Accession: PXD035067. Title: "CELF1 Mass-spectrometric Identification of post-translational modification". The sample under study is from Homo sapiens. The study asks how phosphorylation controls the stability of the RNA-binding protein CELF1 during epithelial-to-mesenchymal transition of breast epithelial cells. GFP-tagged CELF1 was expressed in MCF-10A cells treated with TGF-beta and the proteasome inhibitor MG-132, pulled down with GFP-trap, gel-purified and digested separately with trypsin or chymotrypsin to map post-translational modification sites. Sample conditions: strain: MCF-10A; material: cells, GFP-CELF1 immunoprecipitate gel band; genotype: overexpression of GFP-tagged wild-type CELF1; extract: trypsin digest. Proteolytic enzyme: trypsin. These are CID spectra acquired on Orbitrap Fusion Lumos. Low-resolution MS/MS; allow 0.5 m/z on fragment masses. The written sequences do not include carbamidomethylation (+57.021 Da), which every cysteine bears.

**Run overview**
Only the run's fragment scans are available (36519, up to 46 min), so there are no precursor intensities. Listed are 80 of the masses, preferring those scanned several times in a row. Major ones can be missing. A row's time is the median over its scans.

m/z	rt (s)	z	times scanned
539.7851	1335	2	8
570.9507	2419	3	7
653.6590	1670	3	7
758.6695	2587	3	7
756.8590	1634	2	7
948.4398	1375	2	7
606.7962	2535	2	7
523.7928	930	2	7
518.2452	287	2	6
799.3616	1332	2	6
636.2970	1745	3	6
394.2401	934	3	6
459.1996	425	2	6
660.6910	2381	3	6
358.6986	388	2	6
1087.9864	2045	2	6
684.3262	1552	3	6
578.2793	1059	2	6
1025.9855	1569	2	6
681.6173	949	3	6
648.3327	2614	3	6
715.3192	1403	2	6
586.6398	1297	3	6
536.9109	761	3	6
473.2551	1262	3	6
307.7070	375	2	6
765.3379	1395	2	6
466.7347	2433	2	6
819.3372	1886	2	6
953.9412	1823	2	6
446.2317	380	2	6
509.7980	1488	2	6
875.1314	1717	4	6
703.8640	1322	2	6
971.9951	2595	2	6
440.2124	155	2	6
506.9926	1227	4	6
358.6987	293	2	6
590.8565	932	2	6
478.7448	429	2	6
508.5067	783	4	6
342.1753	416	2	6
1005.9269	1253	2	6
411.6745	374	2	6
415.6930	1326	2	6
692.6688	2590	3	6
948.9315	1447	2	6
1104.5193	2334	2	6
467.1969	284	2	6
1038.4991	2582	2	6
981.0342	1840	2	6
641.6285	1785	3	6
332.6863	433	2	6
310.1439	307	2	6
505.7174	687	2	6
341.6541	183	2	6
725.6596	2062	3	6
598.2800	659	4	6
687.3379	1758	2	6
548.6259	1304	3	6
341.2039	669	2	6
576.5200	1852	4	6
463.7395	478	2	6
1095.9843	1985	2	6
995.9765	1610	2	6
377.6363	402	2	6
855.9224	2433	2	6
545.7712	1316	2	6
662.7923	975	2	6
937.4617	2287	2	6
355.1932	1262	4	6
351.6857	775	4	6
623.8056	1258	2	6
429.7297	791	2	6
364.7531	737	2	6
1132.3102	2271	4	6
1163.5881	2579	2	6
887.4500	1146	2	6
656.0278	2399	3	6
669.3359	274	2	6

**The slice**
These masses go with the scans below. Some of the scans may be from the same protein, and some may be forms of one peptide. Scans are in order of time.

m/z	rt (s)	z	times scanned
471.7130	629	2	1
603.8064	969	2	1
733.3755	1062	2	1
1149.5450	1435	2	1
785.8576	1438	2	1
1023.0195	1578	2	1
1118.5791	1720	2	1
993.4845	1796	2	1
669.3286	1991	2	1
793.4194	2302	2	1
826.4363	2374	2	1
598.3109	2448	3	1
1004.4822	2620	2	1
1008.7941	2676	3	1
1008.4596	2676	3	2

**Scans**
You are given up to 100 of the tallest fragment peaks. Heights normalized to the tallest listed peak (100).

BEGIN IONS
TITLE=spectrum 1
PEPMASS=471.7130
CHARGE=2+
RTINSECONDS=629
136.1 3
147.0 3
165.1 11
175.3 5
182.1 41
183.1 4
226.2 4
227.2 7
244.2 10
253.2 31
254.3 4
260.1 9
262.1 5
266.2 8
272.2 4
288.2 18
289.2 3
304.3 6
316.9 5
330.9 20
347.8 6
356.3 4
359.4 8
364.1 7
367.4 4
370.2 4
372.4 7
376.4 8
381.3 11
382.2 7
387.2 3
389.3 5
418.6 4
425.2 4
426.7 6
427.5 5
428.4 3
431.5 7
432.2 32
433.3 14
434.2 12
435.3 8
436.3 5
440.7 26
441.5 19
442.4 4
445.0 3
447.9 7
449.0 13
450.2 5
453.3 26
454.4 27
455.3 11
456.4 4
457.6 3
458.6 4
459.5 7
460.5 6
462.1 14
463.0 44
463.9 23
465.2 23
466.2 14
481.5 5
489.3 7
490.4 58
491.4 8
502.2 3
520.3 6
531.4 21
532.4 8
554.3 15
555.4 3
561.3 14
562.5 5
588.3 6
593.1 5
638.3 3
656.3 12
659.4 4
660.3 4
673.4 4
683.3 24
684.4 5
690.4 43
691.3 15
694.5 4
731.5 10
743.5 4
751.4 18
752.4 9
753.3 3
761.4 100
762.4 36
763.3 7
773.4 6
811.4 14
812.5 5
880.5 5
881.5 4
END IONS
Peptide: MKETAEAY, 99%
Fragment annotation:
- imm. Y, 136.1
- y1-NH3, 165.1
- y1, 182.1
- y2, 253.2
- b2, 260.1
- b7++, 381.3
- y3, 382.2
- b3, 389.3
- y4, 453.3
- precursor-H2O++, 463.0
- b4, 490.4
- b4 M+1, 491.4
- y5, 554.3
- y5 M+1, 555.4
- b5, 561.3
- b5 M+1, 562.5
- b6-NH3, 673.4
- y6, 683.3
- y6 M+1, 684.4
- b6, 690.4
- b6 M+1, 691.3
- b7-H2O, 743.5
- b7, 761.4
- b7 M+1, 762.4
- y7, 811.4
- y7 M+1, 812.5

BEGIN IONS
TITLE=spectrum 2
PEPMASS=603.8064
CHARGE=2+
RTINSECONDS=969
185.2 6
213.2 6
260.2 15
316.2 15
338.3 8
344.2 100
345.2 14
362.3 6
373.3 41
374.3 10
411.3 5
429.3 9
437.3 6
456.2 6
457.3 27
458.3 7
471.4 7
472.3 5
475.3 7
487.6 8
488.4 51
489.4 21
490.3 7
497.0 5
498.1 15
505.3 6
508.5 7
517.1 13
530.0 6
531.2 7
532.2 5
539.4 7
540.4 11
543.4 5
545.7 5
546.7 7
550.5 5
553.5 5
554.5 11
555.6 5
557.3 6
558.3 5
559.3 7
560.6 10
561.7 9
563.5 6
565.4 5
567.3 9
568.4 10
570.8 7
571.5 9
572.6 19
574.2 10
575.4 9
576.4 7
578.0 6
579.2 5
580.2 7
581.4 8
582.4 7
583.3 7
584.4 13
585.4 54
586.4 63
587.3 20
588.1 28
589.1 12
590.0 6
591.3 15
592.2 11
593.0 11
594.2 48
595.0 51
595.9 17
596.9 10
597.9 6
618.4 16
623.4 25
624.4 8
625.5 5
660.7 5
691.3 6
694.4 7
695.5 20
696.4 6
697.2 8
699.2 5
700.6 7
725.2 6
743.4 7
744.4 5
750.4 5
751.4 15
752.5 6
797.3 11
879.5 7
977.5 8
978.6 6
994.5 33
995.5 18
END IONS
Peptide: VIDQQN(+0.98)GLYR, 99%
Fragment annotation:
- a2, 185.2
- b2, 213.2
- y2, 338.3
- b4, 456.2
- y8++, 498.1
- y4, 508.5
- y9++, 554.5
- b5-NH3, 567.3
- b5, 584.4
- precursor-H2O++, 595.0
- y5, 623.4
- y5 M+1, 624.4
- y6, 751.4
- y6 M+1, 752.5
- y7, 879.5
- y8-NH3, 977.5
- y8-NH3 M+1, 978.6
- y8, 994.5
- y8 M+1, 995.5

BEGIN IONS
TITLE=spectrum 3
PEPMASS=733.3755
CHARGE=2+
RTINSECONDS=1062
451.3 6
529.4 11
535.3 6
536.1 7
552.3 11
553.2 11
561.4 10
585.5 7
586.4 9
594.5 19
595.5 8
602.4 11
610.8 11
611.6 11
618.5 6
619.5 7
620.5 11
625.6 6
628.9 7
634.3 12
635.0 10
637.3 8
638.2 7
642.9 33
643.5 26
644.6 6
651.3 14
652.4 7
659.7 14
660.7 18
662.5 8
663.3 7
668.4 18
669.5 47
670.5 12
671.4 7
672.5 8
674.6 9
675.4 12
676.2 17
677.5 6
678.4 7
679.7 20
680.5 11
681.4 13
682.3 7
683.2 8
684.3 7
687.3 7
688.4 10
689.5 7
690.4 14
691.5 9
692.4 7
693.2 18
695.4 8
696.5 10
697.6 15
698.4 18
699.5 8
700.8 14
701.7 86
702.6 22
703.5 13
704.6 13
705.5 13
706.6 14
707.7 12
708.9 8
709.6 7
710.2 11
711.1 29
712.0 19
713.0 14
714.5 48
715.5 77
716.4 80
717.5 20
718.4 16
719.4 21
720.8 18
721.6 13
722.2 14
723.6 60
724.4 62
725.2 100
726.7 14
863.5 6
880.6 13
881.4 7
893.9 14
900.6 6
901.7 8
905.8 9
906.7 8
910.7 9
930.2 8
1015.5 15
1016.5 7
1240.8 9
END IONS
Peptide: KPPKPQLM(+15.99)ANYY, 98%
Fragment annotation:
- b4, 451.3
- b11++, 642.9
- y11++, 669.5
- precursor-H2O++, 724.4
- y8, 1015.5
- y8 M+1, 1016.5
- y10, 1240.8

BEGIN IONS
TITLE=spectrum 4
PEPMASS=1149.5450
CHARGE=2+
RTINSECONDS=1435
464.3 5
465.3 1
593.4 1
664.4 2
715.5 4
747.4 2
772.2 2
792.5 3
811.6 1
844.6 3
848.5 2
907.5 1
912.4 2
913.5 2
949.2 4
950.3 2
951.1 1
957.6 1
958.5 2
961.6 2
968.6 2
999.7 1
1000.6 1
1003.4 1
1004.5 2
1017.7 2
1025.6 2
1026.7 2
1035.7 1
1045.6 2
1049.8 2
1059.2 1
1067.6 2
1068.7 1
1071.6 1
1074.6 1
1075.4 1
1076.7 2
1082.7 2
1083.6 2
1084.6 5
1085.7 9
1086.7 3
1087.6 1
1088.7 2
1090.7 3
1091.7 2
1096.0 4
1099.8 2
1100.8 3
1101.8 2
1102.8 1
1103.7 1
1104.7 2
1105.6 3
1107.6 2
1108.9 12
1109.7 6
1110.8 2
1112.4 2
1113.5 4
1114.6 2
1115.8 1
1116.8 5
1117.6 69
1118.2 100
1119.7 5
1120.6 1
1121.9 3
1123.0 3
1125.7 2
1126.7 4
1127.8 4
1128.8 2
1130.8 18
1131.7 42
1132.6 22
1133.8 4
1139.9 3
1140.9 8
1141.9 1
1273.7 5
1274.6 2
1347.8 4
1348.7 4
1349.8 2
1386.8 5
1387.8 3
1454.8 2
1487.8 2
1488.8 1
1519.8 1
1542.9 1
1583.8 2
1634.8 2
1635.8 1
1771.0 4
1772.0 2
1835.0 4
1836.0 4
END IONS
Peptide: LSVSGRDENSVELTM(+15.99)AEGPYK, 90%
Fragment annotation:
- y4, 464.3
- y4 M+1, 465.3
- y6, 664.4
- b7, 715.5
- y14++, 792.5
- b8, 844.6
- y8, 912.4
- y8 M+1, 913.5
- b9, 958.5
- y9, 1025.6
- b11-H2O, 1126.7
- b12, 1273.7
- b12 M+1, 1274.6
- b13, 1386.8
- b13 M+1, 1387.8
- b14, 1487.8
- b14 M+1, 1488.8
- b15, 1634.8
- b15 M+1, 1635.8
- b17, 1835.0
- b17 M+1, 1836.0

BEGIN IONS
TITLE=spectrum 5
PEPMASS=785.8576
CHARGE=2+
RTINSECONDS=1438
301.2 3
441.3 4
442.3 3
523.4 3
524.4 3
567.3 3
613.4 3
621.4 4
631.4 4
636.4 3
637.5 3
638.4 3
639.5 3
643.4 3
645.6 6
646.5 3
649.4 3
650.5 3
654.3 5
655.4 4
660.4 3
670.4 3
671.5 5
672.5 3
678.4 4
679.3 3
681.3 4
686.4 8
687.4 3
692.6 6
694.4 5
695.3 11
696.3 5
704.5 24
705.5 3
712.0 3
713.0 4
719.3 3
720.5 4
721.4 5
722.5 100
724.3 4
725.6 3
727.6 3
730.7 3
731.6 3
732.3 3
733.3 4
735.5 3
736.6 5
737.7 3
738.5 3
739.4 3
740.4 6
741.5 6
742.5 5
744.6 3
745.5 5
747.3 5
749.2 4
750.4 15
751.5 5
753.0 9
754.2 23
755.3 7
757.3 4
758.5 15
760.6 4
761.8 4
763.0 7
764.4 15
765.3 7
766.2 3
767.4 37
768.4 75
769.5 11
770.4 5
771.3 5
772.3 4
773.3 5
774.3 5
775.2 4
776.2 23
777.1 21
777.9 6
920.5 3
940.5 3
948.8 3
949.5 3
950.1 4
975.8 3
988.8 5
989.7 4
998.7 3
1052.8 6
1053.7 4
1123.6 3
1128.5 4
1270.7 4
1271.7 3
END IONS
Peptide: YHFNM(+15.99)GLLM(+15.99)GEAR, 90%
Fragment annotation:
- b2, 301.2
- a5, 681.3
- y12-H2O++, 695.3
- y12++, 704.5
- b6-NH3, 749.2
- y10, 1123.6
- y11, 1270.7
- y11 M+1, 1271.7

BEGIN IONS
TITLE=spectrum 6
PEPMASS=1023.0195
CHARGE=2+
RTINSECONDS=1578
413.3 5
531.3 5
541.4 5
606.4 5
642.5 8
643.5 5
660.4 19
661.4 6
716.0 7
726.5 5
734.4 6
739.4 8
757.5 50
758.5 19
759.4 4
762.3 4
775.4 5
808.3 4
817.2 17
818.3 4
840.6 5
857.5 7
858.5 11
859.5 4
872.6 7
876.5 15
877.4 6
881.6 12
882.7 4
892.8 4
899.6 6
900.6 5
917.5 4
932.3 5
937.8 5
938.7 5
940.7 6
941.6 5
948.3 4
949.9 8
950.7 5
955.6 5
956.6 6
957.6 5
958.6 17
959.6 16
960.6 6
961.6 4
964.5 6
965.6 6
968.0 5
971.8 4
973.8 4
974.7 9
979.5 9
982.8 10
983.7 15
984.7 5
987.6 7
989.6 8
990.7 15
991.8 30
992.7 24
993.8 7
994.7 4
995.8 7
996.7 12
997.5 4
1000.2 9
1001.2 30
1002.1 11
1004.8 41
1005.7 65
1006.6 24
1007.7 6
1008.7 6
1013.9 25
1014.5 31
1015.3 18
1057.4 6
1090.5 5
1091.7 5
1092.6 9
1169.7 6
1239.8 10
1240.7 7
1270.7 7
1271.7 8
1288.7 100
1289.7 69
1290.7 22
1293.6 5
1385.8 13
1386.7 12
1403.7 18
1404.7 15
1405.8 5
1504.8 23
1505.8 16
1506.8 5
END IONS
Peptide: LGIEKTDPTTLTDEEINR, 99%
Fragment annotation:
- b4, 413.3
- y4, 531.3
- b5, 541.4
- b6, 642.5
- y5, 660.4
- y5 M+1, 661.4
- b7-H2O, 739.4
- b7, 757.5
- b7 M+1, 758.5
- y6, 775.4
- y14++, 817.2
- y7-H2O, 858.5
- y7, 876.5
- y7 M+1, 877.4
- y15++, 881.6
- b9, 955.6
- y8, 989.6
- precursor-H2O++, 1013.9
- y9, 1090.5
- b11, 1169.7
- y11-NH3, 1271.7
- y11, 1288.7
- y11 M+1, 1289.7
- b13, 1385.8
- y12, 1403.7
- y12 M+1, 1404.7
- y13, 1504.8
- y13 M+1, 1505.8

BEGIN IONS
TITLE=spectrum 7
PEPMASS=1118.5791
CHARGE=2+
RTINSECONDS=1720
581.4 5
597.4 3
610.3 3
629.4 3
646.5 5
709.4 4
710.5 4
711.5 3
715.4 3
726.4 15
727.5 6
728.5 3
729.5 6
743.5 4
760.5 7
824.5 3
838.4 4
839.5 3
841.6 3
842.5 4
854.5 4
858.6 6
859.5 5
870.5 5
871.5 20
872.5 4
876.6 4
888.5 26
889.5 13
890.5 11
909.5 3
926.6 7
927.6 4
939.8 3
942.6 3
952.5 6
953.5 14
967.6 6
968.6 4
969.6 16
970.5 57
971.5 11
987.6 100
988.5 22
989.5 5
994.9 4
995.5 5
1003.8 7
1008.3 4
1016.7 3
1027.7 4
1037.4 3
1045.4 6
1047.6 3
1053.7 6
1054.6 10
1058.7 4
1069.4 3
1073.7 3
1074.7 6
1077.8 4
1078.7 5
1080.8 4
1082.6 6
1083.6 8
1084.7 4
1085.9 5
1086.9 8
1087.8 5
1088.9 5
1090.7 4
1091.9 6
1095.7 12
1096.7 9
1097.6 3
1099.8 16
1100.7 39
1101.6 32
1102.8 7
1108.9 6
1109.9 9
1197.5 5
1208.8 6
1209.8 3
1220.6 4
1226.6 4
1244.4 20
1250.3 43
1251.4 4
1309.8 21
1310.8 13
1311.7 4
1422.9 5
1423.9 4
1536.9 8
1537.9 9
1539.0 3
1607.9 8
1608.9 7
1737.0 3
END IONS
Peptide: TQQAAQANITLQ(+0.98)EQIEAIHK, 30% or TQQAAQAN(+0.98)ITLQEQIEAIHK, 25% or TQQAAQ(+0.98)ANITLQEQIEAIHK, 15% or TQQAAQANITLQEQ(+0.98)IEAIHK, 5% or none of these, 25%
Too few site-determining ions to place the modification firmly.
Fragment annotation for the first candidate:
- y5, 597.4
- b6-H2O, 610.3
- y6, 710.5
- y7, 838.4
- b9-NH3, 909.5
- b9, 926.6
- b9 M+1, 927.6
- y8, 967.6
- y8 M+1, 968.6
- b10, 1027.7
- y9-H2O, 1078.7
- precursor-H2O++, 1109.9
- y13, 1537.9
- y13 M+1, 1539.0
- y15, 1737.0

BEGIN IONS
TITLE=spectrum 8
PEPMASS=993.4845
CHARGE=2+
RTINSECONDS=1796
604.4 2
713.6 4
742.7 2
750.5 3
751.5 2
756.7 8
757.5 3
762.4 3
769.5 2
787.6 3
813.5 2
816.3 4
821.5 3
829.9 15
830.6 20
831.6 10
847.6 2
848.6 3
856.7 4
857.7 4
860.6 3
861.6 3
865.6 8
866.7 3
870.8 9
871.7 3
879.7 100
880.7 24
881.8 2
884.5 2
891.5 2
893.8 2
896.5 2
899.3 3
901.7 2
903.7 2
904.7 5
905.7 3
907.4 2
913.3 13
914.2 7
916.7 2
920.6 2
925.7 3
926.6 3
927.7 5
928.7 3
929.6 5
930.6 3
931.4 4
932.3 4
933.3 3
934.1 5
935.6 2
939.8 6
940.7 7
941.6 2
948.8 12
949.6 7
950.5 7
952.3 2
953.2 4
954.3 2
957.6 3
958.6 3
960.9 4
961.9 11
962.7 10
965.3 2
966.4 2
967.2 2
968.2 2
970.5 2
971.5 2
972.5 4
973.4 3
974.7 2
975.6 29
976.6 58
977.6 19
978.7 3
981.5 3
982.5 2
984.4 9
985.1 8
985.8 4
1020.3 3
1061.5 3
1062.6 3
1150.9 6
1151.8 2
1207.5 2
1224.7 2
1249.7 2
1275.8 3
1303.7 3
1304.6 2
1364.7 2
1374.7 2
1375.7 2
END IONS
Peptide: AISHEHSPSDLEAHFVPL, 98%
Fragment annotation:
- b7, 762.4
- b15++, 829.9
- b16++, 879.7
- precursor-H2O++, 984.4
- b10, 1061.5
- b10 M+1, 1062.6
- b12, 1303.7
- b12 M+1, 1304.6
- b13, 1374.7
- b13 M+1, 1375.7

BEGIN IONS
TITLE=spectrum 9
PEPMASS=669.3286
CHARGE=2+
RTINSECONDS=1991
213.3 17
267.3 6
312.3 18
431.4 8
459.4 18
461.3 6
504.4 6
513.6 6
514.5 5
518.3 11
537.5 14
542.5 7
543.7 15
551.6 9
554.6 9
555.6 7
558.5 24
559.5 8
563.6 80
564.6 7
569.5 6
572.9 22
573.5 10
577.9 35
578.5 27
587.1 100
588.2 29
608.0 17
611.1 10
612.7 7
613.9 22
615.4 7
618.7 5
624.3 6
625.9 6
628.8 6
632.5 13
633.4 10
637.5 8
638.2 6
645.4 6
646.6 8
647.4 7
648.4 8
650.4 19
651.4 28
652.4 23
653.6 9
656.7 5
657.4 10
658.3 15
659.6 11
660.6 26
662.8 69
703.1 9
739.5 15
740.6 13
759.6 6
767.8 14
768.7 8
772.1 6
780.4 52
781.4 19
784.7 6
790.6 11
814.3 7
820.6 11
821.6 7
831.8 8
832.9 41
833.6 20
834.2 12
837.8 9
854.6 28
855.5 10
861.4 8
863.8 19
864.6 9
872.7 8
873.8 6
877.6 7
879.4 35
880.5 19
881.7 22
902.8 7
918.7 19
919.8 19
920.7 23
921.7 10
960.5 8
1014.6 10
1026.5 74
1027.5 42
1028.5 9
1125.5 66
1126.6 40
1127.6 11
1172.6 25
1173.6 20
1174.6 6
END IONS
Peptide: IVVFVDM(+15.99)GHSAF, 99%
Fragment annotation:
- b2, 213.3
- b3, 312.3
- a4, 431.4
- b4, 459.4
- y4, 461.3
- y5, 518.3
- b5, 558.5
- b5 M+1, 559.5
- y10++, 563.6
- b11++, 587.1
- precursor-H2O++, 660.6
- y7, 780.4
- y7 M+1, 781.4
- b7, 820.6
- y8-H2O, 861.4
- b8, 877.6
- y8, 879.4
- y8 M+1, 880.5
- b9, 1014.6
- y9, 1026.5
- y9 M+1, 1027.5
- y10, 1125.5
- y10 M+1, 1126.6
- b11, 1172.6
- b11 M+1, 1173.6

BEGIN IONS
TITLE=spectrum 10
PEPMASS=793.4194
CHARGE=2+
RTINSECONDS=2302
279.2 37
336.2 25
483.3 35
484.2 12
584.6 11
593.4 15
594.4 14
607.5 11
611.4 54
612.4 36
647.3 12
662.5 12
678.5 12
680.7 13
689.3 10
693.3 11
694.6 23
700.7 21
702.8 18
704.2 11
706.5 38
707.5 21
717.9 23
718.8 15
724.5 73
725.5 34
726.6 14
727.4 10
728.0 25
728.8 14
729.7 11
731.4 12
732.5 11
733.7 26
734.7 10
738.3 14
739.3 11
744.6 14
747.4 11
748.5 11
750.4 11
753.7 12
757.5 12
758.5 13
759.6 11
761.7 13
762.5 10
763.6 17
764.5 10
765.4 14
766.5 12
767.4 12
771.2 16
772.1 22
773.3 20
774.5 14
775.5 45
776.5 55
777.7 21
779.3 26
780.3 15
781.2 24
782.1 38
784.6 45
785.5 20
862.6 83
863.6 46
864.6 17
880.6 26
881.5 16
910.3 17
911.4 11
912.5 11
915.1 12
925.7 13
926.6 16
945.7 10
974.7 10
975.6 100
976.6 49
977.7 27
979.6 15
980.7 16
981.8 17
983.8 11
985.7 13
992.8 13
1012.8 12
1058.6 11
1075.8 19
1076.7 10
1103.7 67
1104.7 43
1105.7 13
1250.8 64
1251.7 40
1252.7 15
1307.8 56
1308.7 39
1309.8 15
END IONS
Peptide: LLHDQVGVIQFGPY, 99%
Fragment annotation:
- y2, 279.2
- y3, 336.2
- y4, 483.3
- y4 M+1, 484.2
- y5-H2O, 593.4
- b5, 607.5
- y5, 611.4
- a6, 678.5
- b6-NH3, 689.3
- b6, 706.5
- b6 M+1, 707.5
- y6, 724.5
- y6 M+1, 725.5
- precursor-H2O++, 784.6
- b8, 862.6
- b8 M+1, 863.6
- y8, 880.6
- y8 M+1, 881.5
- b9, 975.6
- b9 M+1, 976.6
- y9, 979.6
- b10, 1103.7
- b10 M+1, 1104.7
- b11, 1250.8
- b11 M+1, 1251.7
- b12, 1307.8
- b12 M+1, 1308.7

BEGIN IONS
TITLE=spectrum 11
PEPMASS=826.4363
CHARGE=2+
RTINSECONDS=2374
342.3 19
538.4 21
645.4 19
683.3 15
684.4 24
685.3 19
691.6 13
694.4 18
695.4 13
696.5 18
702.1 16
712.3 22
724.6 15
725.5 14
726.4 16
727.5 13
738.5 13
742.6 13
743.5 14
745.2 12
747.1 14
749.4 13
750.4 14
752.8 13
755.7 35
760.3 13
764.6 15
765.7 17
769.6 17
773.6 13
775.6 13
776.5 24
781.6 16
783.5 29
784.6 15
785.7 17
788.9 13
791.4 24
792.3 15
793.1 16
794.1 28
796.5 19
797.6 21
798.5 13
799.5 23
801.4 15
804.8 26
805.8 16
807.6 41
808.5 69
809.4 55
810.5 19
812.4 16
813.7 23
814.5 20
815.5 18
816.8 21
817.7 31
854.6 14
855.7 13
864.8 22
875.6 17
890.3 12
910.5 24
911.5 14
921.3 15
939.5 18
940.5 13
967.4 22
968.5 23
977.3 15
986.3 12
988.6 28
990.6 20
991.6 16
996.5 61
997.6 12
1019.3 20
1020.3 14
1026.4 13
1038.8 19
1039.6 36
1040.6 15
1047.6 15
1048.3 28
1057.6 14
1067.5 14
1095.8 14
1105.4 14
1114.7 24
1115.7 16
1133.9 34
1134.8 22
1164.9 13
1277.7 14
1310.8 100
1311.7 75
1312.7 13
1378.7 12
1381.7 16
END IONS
Peptide: AAQAPSSFQLLYDLK, 55% or none of these, 45%
Fragment annotation:
- b4, 342.3
- y4, 538.4
- y12++, 691.6
- y13++, 755.7
- b8, 760.3
- y6, 764.6
- precursor-H2O++, 817.7
- y8, 1039.6
- y8 M+1, 1040.6
- b11, 1114.7
- b11 M+1, 1115.7
- b12, 1277.7
- y11, 1310.8
- y11 M+1, 1311.7
- y12, 1381.7

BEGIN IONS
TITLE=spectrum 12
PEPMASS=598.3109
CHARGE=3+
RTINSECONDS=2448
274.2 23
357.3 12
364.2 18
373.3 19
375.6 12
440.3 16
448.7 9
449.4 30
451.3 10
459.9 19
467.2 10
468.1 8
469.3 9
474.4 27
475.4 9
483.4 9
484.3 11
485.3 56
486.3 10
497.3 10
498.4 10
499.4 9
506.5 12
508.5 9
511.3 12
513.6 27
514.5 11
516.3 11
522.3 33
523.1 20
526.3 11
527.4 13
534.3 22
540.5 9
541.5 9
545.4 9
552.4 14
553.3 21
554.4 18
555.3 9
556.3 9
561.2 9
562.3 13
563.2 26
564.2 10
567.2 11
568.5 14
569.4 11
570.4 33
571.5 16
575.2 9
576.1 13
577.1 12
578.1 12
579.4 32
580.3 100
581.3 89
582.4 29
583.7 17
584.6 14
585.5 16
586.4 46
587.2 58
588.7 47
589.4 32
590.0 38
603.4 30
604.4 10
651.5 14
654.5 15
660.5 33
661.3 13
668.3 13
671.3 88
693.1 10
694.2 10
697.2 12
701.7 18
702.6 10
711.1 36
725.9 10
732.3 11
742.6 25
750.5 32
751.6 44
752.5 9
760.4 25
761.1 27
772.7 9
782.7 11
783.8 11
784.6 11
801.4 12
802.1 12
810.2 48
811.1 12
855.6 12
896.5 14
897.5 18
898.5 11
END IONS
Peptide: QHTSVTLEFFETVVR, 99%
Fragment annotation:
- y2, 274.2
- y3, 373.3
- y7++, 449.4
- y4, 474.4
- y4 M+1, 475.4
- b9++, 522.3
- b5, 553.3
- y9++, 570.4
- y5, 603.4
- y5 M+1, 604.4
- b6, 654.5
- b11++, 660.5
- b12++, 711.1
- y6, 750.5
- b13++, 760.4
- b14++, 810.2
- b8, 896.5
- y7, 897.5
- y7 M+1, 898.5

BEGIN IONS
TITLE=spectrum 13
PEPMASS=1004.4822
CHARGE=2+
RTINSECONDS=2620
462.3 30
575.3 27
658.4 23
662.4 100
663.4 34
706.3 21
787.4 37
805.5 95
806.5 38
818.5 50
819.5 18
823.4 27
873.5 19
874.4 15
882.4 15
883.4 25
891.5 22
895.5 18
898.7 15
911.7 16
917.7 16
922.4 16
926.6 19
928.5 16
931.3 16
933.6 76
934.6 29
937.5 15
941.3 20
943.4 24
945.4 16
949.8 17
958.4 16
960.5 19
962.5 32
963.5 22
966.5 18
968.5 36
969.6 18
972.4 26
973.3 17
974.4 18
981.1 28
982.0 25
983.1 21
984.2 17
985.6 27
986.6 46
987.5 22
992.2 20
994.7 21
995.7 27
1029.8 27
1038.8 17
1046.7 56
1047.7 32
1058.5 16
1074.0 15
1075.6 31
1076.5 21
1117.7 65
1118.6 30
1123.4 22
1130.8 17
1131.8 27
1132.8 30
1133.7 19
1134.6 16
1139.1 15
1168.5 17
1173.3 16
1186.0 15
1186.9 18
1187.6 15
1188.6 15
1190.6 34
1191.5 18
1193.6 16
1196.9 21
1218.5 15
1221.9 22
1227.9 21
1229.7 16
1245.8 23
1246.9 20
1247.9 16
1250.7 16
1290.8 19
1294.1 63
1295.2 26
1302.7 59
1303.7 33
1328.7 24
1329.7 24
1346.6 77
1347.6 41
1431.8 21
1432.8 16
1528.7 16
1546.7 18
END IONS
Peptide: GWFDAEGQALDGVSISDLK, 99%
Fragment annotation:
- y4, 462.3
- y5, 575.3
- y6, 662.4
- y6 M+1, 663.4
- b6, 706.3
- y8, 818.5
- y8 M+1, 819.5
- b8-H2O, 873.5
- b8, 891.5
- y9, 933.6
- y9 M+1, 934.6
- b9, 962.5
- b9 M+1, 963.5
- precursor-H2O++, 995.7
- y10, 1046.7
- y10 M+1, 1047.7
- b10-NH3, 1058.5
- b10, 1075.6
- b10 M+1, 1076.5
- y11, 1117.7
- y11 M+1, 1118.6
- b11, 1190.6
- b11 M+1, 1191.5
- y12, 1245.8
- y12 M+1, 1246.9
- y13, 1302.7
- y13 M+1, 1303.7
- b13-H2O, 1328.7
- b13-H2O M+1, 1329.7
- b13, 1346.6
- b13 M+1, 1347.6
- y14, 1431.8
- y14 M+1, 1432.8
- b15-H2O, 1528.7
- b15, 1546.7

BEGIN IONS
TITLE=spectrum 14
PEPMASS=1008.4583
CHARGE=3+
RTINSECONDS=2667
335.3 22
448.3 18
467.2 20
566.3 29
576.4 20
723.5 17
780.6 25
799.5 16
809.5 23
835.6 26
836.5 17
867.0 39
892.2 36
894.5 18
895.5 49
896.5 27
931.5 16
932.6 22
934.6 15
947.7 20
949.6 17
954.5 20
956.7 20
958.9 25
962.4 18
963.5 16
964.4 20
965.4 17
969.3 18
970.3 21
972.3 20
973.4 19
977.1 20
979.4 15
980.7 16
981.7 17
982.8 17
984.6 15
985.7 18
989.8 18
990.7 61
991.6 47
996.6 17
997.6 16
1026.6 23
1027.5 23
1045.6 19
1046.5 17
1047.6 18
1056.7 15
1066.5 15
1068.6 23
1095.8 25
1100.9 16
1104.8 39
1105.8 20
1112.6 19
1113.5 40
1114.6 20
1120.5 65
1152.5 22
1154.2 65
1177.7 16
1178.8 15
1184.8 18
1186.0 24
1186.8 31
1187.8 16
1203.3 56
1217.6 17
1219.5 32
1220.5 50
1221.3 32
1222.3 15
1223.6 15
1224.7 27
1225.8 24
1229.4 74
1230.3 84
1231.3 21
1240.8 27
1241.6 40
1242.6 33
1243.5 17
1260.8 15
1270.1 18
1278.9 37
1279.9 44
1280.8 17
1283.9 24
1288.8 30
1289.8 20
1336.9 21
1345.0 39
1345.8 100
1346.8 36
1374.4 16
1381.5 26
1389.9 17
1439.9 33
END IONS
Peptide: CFGFVSFDNPASAQAAIQAM(+15.99)NGFQIGMK, 90%
Fragment annotation:
- y3, 335.3
- y4, 448.3
- y5, 576.4
- y6, 723.5
- y7, 780.6
- y8, 894.5
- b18++, 956.7
- y10, 1112.6
- b21-H2O++, 1113.5
- b23++, 1224.7
- b24++, 1288.8
- b25++, 1345.0

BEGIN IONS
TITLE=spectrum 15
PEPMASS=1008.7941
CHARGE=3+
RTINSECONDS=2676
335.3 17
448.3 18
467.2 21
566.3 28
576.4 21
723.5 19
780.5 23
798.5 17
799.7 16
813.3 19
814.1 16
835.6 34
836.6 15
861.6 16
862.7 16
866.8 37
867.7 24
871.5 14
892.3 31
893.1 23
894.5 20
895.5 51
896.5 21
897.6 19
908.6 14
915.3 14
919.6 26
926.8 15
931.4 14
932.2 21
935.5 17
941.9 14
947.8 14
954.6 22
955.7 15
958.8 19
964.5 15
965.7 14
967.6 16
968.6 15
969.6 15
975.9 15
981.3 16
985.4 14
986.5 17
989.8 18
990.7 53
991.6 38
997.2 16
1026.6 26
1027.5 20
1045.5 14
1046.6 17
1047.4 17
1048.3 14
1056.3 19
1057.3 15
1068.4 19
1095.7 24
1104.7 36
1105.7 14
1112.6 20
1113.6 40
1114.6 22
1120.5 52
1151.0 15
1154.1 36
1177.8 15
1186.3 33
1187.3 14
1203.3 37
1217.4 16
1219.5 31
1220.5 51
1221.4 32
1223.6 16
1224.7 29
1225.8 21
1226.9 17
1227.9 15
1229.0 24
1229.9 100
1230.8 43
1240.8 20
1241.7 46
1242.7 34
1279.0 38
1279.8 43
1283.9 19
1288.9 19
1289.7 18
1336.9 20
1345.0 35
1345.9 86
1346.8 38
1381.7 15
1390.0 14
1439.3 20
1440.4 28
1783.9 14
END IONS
Peptide: CFGFVSFDNPASAQAAIQAM(+15.99)NGFQIGMK picked at isotope +1, 55% or CFGFVSFDNPASAQAAIQAM(+15.99)N(+0.98)GFQIGMK, 30%
The extra dalton could be deamidation or an isotope peak.
Fragment annotation for the first candidate:
- y3, 335.3
- y4, 448.3
- y5, 576.4
- y6, 723.5
- y7, 780.5
- b16++, 835.6
- b17++, 892.3
- y8, 894.5
- y18++, 926.8
- y19++, 975.9
- b9-H2O or b20-H2O++, 1056.3
- y10, 1112.6
- b21-H2O++, 1113.6
- b22++, 1151.0
- y11-NH3, 1223.6
- b23++, 1224.7
- y11, 1240.8
- b24-H2O++, 1279.8
- b24++, 1288.9
- b25++, 1345.0
- b27++, 1439.3
- b17, 1783.9

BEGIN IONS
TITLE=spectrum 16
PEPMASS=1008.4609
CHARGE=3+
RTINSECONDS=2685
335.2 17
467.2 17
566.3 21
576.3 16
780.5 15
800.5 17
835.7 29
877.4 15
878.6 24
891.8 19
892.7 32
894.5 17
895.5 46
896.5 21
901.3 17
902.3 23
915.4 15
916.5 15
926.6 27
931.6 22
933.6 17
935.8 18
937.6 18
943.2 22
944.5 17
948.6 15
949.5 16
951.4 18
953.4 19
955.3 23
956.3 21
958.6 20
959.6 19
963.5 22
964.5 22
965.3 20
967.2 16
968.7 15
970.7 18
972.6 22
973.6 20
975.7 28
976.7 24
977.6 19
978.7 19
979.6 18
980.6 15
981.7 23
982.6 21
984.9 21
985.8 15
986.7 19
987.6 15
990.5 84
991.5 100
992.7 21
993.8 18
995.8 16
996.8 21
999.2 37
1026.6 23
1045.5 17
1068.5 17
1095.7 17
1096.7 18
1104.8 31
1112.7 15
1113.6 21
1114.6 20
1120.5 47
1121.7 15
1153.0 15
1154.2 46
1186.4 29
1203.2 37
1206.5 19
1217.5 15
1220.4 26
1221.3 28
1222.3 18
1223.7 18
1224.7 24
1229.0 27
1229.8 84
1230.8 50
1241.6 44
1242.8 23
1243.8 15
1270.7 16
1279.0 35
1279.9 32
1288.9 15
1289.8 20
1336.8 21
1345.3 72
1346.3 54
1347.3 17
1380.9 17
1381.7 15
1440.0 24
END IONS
Same precursor as scan 14 and at about the same time. Recurring here: scan 14's b23++, b24++, b25++, y3, y5, y7, y8 and y10.
Peptide: CFGFVSFDNPASAQAAIQAM(+15.99)NGFQIGMK, 90%
Fragment annotation:
- y3, 335.2
- y5, 576.3
- y7, 780.5
- b15++, 800.5
- b17++, 892.7
- y8, 894.5
- y19++, 975.7
- y10, 1112.7
- b23++, 1224.7
- b24++, 1288.9
- b25++, 1345.3

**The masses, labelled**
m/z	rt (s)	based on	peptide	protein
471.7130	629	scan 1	MKETAEAY	HSPA5 (or a close relative)
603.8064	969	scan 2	VIDQQN(+0.98)GLYR	RPA1
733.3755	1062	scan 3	KPPKPQLM(+15.99)ANYY	EIF3A
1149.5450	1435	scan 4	LSVSGRDENSVELTM(+15.99)AEGPYK	GANAB
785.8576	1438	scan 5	YHFNM(+15.99)GLLM(+15.99)GEAR	QARS1
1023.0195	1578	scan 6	LGIEKTDPTTLTDEEINR	MTHFD1
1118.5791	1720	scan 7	TQQAAQANITLQ(+0.98)EQIEAIHK (only a guess)	SF3A1, if the peptide is right
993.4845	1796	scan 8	AISHEHSPSDLEAHFVPL	PPP2R1A
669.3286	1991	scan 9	IVVFVDM(+15.99)GHSAF	HSPH1
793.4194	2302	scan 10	LLHDQVGVIQFGPY	COPA
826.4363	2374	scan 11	AAQAPSSFQLLYDLK (uncertain)	MTHFD1, if the peptide is right
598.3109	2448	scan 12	QHTSVTLEFFETVVR	XPOT
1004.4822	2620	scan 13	GWFDAEGQALDGVSISDLK	RPA1
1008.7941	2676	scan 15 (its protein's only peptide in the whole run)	CFGFVSFDNPASAQAAIQAM(+15.99)NGFQIGMK picked at isotope +1 (uncertain)	CELF3 (or a close relative) (rests on one peptide)
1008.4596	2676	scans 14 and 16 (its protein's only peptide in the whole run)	CFGFVSFDNPASAQAAIQAM(+15.99)NGFQIGMK	CELF3 (or a close relative) (rests on one peptide)

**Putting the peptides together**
- Scans 2 and 13: 2 peptides of Replication protein A 70 kDa DNA-binding subunit (RPA1, P27694). These scans cover residues 413-431 and 490-499 of its 616 residues.